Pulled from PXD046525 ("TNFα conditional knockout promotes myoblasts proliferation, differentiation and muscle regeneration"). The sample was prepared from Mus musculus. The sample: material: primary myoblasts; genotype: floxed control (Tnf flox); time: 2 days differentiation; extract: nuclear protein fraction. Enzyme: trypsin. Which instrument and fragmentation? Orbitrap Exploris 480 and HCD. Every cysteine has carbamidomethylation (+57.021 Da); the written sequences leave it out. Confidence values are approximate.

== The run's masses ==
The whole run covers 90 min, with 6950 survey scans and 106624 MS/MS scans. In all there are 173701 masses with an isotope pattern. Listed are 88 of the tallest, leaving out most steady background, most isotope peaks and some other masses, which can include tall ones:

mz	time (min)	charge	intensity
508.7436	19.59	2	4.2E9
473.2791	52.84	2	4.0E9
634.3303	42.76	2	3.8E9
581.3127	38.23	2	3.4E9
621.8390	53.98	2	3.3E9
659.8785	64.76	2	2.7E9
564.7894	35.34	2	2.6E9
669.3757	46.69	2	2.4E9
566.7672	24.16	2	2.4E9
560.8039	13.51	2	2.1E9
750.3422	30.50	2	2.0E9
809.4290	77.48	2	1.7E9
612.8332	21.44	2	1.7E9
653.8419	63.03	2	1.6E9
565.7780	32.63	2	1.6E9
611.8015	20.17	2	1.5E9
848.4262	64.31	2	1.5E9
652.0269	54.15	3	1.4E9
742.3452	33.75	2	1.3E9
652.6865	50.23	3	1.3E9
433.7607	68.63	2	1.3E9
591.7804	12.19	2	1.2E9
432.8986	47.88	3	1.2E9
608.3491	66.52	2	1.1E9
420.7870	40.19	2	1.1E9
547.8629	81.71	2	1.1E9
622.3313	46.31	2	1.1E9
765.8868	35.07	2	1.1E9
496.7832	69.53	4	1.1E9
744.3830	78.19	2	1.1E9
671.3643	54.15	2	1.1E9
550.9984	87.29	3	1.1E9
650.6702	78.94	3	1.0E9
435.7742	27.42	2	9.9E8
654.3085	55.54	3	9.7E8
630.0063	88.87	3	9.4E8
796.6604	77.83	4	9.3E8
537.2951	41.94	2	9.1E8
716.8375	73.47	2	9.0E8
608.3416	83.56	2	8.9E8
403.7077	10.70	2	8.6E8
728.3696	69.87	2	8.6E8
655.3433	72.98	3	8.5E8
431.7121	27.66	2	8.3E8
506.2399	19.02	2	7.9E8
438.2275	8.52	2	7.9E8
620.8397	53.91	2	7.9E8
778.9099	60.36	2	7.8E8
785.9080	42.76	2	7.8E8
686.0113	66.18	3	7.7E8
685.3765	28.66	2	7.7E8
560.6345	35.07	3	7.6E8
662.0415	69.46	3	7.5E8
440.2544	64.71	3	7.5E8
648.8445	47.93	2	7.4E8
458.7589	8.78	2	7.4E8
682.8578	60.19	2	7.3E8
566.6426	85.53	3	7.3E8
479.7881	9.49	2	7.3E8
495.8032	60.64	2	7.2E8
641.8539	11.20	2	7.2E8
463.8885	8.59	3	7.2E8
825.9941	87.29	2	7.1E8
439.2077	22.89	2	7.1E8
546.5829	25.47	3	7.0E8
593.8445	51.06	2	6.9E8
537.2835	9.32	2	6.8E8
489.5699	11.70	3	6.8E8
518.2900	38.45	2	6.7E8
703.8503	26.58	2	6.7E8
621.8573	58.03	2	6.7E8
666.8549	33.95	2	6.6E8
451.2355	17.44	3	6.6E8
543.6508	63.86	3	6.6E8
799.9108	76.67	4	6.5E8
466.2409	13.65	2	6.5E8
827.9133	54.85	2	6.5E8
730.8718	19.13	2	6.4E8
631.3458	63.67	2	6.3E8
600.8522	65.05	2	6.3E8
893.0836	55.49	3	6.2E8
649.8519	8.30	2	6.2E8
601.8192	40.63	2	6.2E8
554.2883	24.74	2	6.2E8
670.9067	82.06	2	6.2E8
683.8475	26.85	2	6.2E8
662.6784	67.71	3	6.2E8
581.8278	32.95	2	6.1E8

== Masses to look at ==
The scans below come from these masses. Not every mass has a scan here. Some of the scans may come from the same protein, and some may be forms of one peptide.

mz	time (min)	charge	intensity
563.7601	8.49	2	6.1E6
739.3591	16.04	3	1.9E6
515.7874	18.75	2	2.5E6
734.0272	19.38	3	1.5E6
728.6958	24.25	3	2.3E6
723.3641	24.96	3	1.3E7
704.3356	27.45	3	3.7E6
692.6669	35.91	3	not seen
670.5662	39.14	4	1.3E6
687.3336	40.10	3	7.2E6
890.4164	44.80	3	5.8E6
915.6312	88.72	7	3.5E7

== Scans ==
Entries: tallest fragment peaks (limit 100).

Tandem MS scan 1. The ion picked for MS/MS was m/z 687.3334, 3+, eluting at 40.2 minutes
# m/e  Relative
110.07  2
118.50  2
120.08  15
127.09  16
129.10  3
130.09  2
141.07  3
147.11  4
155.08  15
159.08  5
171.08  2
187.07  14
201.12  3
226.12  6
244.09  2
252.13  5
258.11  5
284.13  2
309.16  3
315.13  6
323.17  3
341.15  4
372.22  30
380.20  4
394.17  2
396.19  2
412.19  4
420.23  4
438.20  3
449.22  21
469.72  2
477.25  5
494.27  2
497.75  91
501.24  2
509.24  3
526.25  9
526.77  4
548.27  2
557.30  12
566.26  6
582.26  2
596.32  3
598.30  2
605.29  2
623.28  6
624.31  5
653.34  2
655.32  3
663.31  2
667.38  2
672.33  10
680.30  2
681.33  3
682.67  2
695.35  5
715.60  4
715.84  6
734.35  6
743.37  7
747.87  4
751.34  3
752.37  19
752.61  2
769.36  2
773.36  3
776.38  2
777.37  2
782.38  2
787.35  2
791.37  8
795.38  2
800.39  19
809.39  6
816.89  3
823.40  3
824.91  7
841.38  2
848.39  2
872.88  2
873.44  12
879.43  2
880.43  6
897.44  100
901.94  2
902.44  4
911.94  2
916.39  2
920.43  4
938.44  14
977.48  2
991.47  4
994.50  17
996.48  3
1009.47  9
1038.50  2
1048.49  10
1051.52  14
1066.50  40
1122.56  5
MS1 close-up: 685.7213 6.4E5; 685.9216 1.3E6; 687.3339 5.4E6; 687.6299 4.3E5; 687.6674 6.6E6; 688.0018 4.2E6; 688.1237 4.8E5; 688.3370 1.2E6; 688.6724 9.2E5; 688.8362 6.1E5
Interpreted peaks:
y1	147.11
y4	372.22
y6	557.30
y7	672.33
y8	743.37
y9	800.39
y10	897.44
y10^2	449.22
y11	994.50
y11^2	497.75
y12	1051.52
y13	1122.56
y17^2	747.87
y18^2	776.38
y19^2	824.91
y20^2	873.44
y21^2	901.94
b2	187.07
b3	258.11
b4	315.13
b5	412.19
b6	509.24
b7	566.26
b8	663.31
b9	734.35
b10	791.37
b11	938.44
b12	1009.47
b13	1066.50
y1-H2O	129.10
y1-NH3	130.09
y2-NH3	201.12
y9-H2O	782.38
y10-H2O	879.43
b5-H2O	394.17
b10-H2O	773.36
b11-H2O	920.43
b12-H2O	991.47
b13-H2O	1048.49
a2	159.08
a13	1038.50
parent-H2O^3	681.33
GP-CO internal	127.09
GP internal	155.08
QP internal	226.12
GAD internal	244.09
GPP internal	252.13
GPPG internal	309.16
AGPP internal	323.17
PGAD internal	341.15
PGPAG internal	380.20
PPGPA internal	420.23
PPGAD internal	438.20
PPGPAG internal	477.25
PAGFAG internal	501.24
imm F	120.08
Putative peptide: GEAGPPGPAGFAGPPGADGQPGAK 99%
From: Collagen alpha-1(I) chain (Col1a1, P11087)

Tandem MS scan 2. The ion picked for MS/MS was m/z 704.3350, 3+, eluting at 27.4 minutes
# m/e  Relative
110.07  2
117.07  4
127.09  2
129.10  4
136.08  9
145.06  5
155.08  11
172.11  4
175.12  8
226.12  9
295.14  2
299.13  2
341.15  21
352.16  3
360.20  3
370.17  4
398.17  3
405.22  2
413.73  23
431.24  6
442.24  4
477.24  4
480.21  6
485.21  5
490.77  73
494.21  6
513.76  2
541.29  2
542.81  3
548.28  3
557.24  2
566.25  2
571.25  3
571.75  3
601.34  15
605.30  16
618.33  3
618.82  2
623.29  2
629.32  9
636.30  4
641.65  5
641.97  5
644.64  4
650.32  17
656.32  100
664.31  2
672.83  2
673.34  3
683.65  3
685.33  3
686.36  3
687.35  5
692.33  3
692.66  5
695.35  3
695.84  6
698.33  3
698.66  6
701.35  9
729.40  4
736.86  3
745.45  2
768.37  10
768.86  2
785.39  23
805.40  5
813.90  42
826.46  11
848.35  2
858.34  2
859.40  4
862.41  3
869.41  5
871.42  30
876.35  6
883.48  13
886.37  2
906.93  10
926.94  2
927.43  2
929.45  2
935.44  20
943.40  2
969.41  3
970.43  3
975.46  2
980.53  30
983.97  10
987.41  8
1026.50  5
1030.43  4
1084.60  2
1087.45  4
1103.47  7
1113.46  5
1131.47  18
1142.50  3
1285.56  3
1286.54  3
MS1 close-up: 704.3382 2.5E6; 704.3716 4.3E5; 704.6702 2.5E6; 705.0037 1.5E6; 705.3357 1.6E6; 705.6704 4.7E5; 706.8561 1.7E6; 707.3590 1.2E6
Interpreted peaks: no ion series assigned
Putative peptide: none found

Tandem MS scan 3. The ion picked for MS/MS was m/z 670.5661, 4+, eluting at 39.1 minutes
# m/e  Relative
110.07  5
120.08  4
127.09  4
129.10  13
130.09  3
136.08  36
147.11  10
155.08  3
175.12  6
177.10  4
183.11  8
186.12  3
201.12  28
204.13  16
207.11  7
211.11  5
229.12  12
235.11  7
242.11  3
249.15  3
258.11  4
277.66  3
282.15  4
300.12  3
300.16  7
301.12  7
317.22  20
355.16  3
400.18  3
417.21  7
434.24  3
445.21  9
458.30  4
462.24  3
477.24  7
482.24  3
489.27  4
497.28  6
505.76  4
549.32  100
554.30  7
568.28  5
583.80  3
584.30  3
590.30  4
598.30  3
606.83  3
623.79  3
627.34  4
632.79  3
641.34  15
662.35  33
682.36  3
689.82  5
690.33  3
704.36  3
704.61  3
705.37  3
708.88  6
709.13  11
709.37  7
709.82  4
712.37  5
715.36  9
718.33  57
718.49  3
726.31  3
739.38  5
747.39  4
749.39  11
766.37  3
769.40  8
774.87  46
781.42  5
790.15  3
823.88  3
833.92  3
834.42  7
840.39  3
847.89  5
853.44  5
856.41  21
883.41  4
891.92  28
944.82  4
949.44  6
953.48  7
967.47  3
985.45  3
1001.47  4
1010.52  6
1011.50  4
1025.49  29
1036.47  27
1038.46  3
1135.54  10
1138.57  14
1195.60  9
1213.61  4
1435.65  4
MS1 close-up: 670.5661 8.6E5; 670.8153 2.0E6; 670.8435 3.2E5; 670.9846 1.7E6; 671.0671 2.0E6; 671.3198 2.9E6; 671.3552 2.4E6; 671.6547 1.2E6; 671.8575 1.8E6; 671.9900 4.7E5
Interpreted peaks:
y1	175.12
y5	497.28
y5^2	249.15
y6	554.30
y6^2	277.66
y7	641.34
y8	712.37
y9	769.40
y11	953.48
y11^2	477.24
y12	1010.52
y12^2	505.76
y13	1138.57
y19^2	847.89
b5	462.24
b6	590.30
y24-H2O^2	1036.47
b11-H2O	967.47
a2	177.10
imm F	120.08
Putative peptide: GFSGLQGPPGSP[Oxidation]GSP[Oxidation]GEQGPSGASGPAGPR 15%; alternatively GFSGLQGPP[Oxidation]GSPGSP[Oxidation]GEQGPSGASGPAGPR 10%; alternatively GFSGLQGPP[Oxidation]GSP[Oxidation]GSPGEQGPSGASGPAGPR 10%; alternatively other 65%
From: Collagen alpha-1(I) chain (Col1a1, P11087), if the peptide is right

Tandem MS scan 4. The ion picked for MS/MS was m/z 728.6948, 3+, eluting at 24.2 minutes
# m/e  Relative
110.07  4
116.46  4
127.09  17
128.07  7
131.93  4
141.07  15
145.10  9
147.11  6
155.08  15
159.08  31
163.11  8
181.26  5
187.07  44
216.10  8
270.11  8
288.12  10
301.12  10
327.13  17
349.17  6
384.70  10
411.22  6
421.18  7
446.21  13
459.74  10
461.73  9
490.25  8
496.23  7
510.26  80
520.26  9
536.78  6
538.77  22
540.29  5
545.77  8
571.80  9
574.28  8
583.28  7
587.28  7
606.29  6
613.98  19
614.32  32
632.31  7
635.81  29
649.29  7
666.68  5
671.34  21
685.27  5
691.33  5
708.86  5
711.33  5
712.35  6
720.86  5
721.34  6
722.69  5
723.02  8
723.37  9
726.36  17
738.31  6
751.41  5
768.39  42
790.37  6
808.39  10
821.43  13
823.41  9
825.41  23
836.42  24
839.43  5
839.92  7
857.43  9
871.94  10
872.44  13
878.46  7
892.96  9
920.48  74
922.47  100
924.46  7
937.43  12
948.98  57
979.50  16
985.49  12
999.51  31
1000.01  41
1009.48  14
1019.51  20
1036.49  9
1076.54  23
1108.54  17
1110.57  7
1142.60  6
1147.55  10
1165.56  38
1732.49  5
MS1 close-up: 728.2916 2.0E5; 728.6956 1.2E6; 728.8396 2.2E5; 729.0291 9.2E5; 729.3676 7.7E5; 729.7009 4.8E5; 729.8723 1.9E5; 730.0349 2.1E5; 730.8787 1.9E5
Interpreted peaks:
y1	147.11
y7	671.34
y8	768.39
y8^2	384.70
y9	825.41
y10	922.47
y10^2	461.73
y11	1019.51
y11^2	510.26
y12	1076.54
y12^2	538.77
y18^2	836.42
y19^2	871.94
y20^2	920.48
y21^2	948.98
y22^2	999.51
b2	187.07
b3	288.12
b8	726.36
b9	823.41
b11	1009.48
b12	1108.54
b13	1165.56
b13^2	583.28
y9-NH3	808.39
y16-H2O^2	720.86
b3-H2O	270.11
b4-H2O	327.13
b11-H2O^2	496.23
b12-H2O^2	545.77
b13-H2O	1147.55
b13-H2O^2	574.28
a2	159.08
parent-H2O^3	722.69
parent-NH3^3	723.02
GP-CO internal	127.09
GP internal	155.08
y19^2 M+1	872.44
y22^2 M+1	1000.01
Putative peptide: GETGPAGRPGEVGPPGPP[Oxidation]GPAGEK 30%; alternatively GETGPAGRPGEVGPPGPPGP[Oxidation]AGEK 30%; alternatively other 40%
From: Collagen alpha-1(I) chain (Col1a1, P11087), if the peptide is right

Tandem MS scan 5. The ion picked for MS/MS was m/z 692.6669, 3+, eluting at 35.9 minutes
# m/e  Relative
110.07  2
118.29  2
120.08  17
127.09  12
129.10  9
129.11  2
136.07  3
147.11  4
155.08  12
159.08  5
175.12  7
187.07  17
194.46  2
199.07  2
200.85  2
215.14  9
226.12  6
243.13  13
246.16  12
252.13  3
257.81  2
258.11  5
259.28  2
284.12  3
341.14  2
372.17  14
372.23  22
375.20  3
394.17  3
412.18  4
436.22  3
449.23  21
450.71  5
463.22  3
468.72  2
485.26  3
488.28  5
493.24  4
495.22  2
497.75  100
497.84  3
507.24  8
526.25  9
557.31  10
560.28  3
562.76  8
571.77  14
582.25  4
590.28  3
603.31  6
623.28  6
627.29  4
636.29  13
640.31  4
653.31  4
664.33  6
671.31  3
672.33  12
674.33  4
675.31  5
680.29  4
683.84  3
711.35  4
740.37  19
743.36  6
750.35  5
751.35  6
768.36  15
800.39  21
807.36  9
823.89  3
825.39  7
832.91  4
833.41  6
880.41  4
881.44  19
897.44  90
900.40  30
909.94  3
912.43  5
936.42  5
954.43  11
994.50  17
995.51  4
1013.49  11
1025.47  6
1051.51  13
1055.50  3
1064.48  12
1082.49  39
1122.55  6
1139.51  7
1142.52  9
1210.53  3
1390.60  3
Against scan 1, this peptide measures about 16.00 Da heavier. The peaks in common include scan 1's y8, y9, y10, y10^2, y11, y11^2, y12 and y13. Shifted by that mass: scan 1's b7 to 582.25, b9 to 750.35, b10 to 807.36, b11 to 954.43, b12 to 1025.47.
Interpreted peaks:
y1	147.11
y4	372.23
y6	557.31
y7	672.33
y8	743.36
y9	800.39
y10	897.44
y10^2	449.23
y11	994.50
y11^2	497.75
y12	1051.51
y13	1122.55
y19^2	832.91
y20^2	881.44
y21^2	909.94
b2	187.07
b3	258.11
b5	412.18
b7	582.25
b9	750.35
b10	807.36
b11	954.43
b12	1025.47
b13	1082.49
y1-H2O	129.10
y10-NH3	880.41
y19-H2O^2	823.89
b5-H2O	394.17
b11-H2O	936.42
b13-H2O	1064.48
a2	159.08
GP-CO internal	127.09
GP internal	155.08
QP internal	226.12
GPP internal	252.13
PP[Oxidation]GPAG internal	493.24
PPGADG internal	495.22
imm F	120.08
y19^2 M+1	833.41
Putative peptide: GEAGPP[Oxidation]GPAGFAGPPGADGQPGAK 70%; alternatively other 30%
From: Collagen alpha-1(I) chain (Col1a1, P11087), if the peptide is right

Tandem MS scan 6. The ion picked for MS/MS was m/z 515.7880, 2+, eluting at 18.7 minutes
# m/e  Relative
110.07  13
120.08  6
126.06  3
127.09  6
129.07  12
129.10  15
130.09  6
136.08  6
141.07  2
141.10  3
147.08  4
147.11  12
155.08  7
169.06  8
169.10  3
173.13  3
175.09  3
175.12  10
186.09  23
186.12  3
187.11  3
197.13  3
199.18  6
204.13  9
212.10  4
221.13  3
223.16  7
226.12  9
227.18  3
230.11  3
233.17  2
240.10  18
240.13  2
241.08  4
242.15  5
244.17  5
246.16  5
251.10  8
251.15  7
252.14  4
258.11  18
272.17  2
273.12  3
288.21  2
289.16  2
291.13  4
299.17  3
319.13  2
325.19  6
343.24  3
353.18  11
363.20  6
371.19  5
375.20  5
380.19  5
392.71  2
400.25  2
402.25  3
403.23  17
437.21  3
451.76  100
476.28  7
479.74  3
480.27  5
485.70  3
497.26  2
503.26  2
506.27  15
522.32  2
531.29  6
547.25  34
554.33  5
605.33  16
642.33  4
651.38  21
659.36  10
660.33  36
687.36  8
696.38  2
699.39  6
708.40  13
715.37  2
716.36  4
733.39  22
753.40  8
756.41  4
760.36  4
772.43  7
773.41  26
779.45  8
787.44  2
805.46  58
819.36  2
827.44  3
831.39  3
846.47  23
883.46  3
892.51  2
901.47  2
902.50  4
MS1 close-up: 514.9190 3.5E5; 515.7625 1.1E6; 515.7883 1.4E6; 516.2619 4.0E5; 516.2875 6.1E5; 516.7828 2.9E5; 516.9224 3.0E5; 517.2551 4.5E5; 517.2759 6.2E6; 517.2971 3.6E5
Interpreted peaks:
y1	147.11
y2	204.13
y4	400.25
y6	554.33
y7	651.38
y8	708.40
y9	805.46
y9^2	403.23
y10^2	451.76
y11^2	480.27
b2	129.07
b3	226.12
b5	380.19
b10	827.44
y1-H2O	129.10
y1-NH3	130.09
y2-H2O	186.12
y2-NH3	187.11
GPP internal	252.14
PPGPPG internal	503.26
Putative peptide: AGPPGPPGPVGK 99%
From: Collagen alpha-1(I) chain (Col1a1, P11087)

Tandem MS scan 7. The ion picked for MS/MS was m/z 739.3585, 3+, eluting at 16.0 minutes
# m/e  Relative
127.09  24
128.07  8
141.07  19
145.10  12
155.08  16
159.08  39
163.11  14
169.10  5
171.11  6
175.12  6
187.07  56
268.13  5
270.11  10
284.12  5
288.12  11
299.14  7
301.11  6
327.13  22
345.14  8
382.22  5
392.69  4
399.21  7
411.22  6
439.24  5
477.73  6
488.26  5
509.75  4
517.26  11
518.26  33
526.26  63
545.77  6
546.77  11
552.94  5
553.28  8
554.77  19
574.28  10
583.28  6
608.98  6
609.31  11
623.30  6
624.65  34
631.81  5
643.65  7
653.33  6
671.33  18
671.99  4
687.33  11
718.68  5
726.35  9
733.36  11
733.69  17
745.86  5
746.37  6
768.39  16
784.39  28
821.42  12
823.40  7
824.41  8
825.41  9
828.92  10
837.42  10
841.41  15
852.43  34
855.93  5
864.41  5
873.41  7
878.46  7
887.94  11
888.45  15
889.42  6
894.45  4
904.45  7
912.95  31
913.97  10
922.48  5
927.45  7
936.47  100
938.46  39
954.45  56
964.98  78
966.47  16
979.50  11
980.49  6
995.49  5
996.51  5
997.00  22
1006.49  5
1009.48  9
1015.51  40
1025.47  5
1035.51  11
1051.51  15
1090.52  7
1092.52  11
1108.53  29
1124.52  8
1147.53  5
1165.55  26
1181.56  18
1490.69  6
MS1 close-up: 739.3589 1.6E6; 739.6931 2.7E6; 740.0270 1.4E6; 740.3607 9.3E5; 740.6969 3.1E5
Interpreted peaks:
y5	517.26
y6	574.28
y7	687.33
y8	784.39
y8^2	392.69
y9	841.41
y10	954.45
y10^2	477.73
y11	1051.51
y11^2	526.26
y16	1490.69
y16^2	745.86
y18^2	852.43
y19^2	887.94
y20^2	936.47
y21^2	964.98
y21^3	643.65
y22^2	1015.51
b2	187.07
b3	288.12
b4	345.14
b8	726.35
b9	823.40
b11	1009.48
b12	1108.53
b12^2	554.77
b13	1165.55
b13^2	583.28
b14^2	631.81
y20-H2O^2	927.45
y22-H2O^2	1006.49
b3-H2O	270.11
b4-H2O	327.13
b12-H2O	1090.52
b12-H2O^2	545.77
b13-H2O	1147.53
b14-NH3^2	623.30
a2	159.08
parent-H2O^3	733.36
parent-NH3^3	733.69
GP-CO internal	127.09
GP internal	155.08
PA internal	169.10
GPP[Oxidation] internal	268.13
PGE internal	284.12
GP[Oxidation]AG internal	299.14
PAGR internal	382.22
y16^2 M+1	746.37
b9 M+1	824.41
y19^2 M+1	888.45
Putative peptide: GETGPAGRPGEVGPP[Oxidation]GPP[Oxidation]GP[Oxidation]AGEK 50%; alternatively GETGPAGRPGEVGPP[Oxidation]GP[Oxidation]PGP[Oxidation]AGEK 20%; alternatively other 30%
From: Collagen alpha-1(I) chain (Col1a1, P11087), if the peptide is right

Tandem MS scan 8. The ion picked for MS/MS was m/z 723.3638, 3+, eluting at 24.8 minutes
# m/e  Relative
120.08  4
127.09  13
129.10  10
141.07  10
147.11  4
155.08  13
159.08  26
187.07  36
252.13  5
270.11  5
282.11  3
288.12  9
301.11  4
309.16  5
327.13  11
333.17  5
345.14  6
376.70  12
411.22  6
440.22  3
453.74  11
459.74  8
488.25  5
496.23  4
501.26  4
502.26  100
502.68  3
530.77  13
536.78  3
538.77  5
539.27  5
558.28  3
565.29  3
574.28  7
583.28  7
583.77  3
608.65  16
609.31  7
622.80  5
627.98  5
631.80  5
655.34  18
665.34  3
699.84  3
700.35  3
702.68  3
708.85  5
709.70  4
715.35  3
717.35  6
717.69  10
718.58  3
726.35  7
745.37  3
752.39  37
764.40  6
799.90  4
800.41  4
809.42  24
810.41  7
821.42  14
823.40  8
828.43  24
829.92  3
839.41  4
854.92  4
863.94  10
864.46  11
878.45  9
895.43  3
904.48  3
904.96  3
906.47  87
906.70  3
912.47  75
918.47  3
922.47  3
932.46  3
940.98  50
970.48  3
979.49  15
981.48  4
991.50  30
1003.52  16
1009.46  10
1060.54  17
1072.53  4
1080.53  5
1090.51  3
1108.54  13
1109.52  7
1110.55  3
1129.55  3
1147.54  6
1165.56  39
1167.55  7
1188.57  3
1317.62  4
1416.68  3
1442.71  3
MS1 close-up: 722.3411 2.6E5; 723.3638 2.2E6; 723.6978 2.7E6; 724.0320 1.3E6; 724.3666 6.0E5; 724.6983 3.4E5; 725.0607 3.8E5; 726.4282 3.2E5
Interpreted peaks:
y1	147.11
y3	333.17
y5	501.26
y6	558.28
y7	655.34
y8	752.39
y8^2	376.70
y9	809.42
y10	906.47
y10^2	453.74
y11	1003.52
y11^2	502.26
y12	1060.54
y12^2	530.77
y16	1442.71
y18^2	828.43
y19^2	863.94
y20^2	912.47
y21^2	940.98
y22^2	991.50
b2	187.07
b3	288.12
b4	345.14
b8	726.35
b9	823.40
b11	1009.46
b12	1108.54
b13	1165.56
b13^2	583.28
b14^2	631.80
b16	1416.68
b16^2	708.85
y1-H2O	129.10
y21-NH3^2	932.46
b3-H2O	270.11
b4-H2O	327.13
b11-H2O^2	496.23
b12-H2O	1090.51
b13-H2O	1147.54
b13-H2O^2	574.28
b14-H2O^2	622.80
b16-H2O^2	699.84
a2	159.08
parent-H2O^3	717.35
parent-NH3^3	717.69
GP-CO internal	127.09
GP internal	155.08
GPP internal	252.13
GPPG internal	309.16
Putative peptide: GETGPAGRPGEVGPPGPPGPAGEK 99%
From: Collagen alpha-1(I) chain (Col1a1, P11087)

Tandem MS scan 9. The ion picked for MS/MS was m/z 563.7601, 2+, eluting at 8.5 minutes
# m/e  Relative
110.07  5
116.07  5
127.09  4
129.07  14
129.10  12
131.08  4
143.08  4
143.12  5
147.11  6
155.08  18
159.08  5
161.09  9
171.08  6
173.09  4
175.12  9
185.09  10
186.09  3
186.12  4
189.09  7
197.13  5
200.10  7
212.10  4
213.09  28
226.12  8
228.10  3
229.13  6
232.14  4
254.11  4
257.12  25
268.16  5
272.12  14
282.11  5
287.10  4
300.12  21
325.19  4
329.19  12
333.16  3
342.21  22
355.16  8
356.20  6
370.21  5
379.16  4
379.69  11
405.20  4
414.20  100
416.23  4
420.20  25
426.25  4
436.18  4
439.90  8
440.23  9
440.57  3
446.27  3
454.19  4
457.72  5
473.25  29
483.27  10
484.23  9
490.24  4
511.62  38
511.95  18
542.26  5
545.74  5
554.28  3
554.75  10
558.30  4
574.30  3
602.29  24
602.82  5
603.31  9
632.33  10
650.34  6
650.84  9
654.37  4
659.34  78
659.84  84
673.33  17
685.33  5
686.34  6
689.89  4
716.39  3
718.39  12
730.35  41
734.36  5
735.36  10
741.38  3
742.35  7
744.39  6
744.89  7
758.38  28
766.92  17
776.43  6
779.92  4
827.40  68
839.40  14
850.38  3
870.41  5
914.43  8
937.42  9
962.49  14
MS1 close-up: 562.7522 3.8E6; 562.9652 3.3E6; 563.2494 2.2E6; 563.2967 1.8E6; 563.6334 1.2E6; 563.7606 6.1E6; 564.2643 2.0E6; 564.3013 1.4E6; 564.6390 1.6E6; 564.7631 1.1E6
Interpreted peaks:
y1	175.12
y2	232.14
y3	329.19
y4	416.23
y5	473.25
y6	602.29
y7	673.33
y8	730.35
y9	827.40
y9^2	414.20
y10	914.43
y10^2	457.72
b2	213.09
b3	300.12
b5	454.19
y9-H2O^2	405.20
b3-H2O	282.11
b4-H2O	379.16
a2	185.09
a3	272.12
parent-H2O^2	554.75
PGA internal	226.12
PGAE internal	355.16
Putative peptide: [Delta:H(2)C(2)]-EGSPGAEGSPGR 85%; alternatively other 15%
From: Collagen alpha-1(I) chain (Col1a1, P11087)

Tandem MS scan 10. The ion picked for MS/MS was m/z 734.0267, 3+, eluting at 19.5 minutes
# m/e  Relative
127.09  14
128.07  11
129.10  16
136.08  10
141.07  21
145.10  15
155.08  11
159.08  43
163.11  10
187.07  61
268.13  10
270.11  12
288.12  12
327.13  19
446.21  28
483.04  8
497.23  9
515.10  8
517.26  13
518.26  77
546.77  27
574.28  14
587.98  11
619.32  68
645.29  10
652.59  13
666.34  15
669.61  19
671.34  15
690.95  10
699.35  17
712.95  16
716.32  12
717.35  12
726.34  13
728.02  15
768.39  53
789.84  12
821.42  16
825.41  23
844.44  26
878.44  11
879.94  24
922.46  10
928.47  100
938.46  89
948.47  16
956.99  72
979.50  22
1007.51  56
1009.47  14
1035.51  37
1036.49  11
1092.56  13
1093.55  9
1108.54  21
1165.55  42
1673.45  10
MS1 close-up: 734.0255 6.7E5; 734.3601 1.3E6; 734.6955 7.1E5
Relative to scan 8, the neutral mass is about 31.99 Da heavier. Shared peaks include scan 8's b2, b3, b8, b11, b12 and b13. Moved by the same mass, divided by the ion's charge: scan 8's y10 to 938.46, y11 to 1035.51, y11^2 to 518.26, y12^2 to 546.77, y18^2 to 844.44.
Interpreted peaks:
y5	517.26
y6	574.28
y7	671.34
y8	768.39
y9	825.41
y10	938.46
y11	1035.51
y11^2	518.26
y12^2	546.77
y18^2	844.44
y19^2	879.94
y20^2	928.47
y21^2	956.99
y22^2	1007.51
b2	187.07
b3	288.12
b8	726.34
b11	1009.47
b12	1108.54
b13	1165.55
y1-H2O	129.10
y21-NH3^2	948.47
b3-H2O	270.11
b4-H2O	327.13
a2	159.08
parent-H2O^3	728.02
GP-CO internal	127.09
GP internal	155.08
GPP[Oxidation] internal	268.13
Putative peptide: GETGPAGRPGEVGPP[Oxidation]GPPGP[Oxidation]AGEK 70%; alternatively GETGPAGRPGEVGPP[Oxidation]GPP[Oxidation]GPAGEK 5%; alternatively other 25%
From: Collagen alpha-1(I) chain (Col1a1, P11087), if the peptide is right

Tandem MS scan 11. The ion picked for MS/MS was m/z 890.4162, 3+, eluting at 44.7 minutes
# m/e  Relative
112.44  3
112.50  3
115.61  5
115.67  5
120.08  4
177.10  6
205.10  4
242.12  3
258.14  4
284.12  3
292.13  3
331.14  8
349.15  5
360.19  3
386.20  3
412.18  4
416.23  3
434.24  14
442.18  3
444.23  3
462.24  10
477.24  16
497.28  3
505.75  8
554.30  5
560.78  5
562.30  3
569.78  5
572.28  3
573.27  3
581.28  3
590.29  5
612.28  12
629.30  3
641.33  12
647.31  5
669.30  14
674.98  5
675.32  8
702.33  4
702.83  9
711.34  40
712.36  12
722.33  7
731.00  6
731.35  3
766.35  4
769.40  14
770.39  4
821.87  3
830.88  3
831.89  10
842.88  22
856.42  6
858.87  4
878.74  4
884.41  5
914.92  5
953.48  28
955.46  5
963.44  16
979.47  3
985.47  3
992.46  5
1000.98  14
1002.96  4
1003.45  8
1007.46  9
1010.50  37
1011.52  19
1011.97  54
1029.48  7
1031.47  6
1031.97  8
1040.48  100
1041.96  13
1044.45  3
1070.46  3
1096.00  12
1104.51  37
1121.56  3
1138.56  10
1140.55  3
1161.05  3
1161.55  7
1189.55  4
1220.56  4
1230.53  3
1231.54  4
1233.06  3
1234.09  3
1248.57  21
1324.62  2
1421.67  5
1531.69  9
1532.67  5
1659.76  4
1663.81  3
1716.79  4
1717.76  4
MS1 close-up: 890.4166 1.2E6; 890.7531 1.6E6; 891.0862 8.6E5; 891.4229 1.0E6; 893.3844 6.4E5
Interpreted peaks: no ion series assigned
Putative peptide: none found

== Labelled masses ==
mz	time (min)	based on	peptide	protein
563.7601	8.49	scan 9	[Delta:H(2)C(2)]-EGSPGAEGSPGR	Col1a1
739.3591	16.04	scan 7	GETGPAGRPGEVGPP[Oxidation]GPP[Oxidation]GP[Oxidation]AGEK (only a guess)	Col1a1, if the peptide is right
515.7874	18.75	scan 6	AGPPGPPGPVGK	Col1a1
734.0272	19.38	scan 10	GETGPAGRPGEVGPP[Oxidation]GPPGP[Oxidation]AGEK (uncertain)	Col1a1, if the peptide is right
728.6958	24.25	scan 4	GETGPAGRPGEVGPPGPP[Oxidation]GPAGEK (only a guess)	Col1a1, if the peptide is right
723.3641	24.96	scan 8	GETGPAGRPGEVGPPGPPGPAGEK	Col1a1
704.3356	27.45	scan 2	unlabelled	-
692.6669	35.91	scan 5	GEAGPP[Oxidation]GPAGFAGPPGADGQPGAK (uncertain)	Col1a1, if the peptide is right
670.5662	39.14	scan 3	GFSGLQGPPGSP[Oxidation]GSP[Oxidation]GEQGPSGASGPAGPR (only a guess)	Col1a1, if the peptide is right
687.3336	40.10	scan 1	GEAGPPGPAGFAGPPGADGQPGAK	Col1a1
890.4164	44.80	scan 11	unlabelled	-
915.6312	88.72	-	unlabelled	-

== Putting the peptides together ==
- Scans 1, 6, 8 and 9: 4 peptides of Collagen alpha-1(I) chain (Col1a1, P11087). These scans cover residues 792-815, 881-892, 900-923 and 1004-1015 of its 1453 residues. Scans 3, 4, 5, 7 and 10 may belong here too.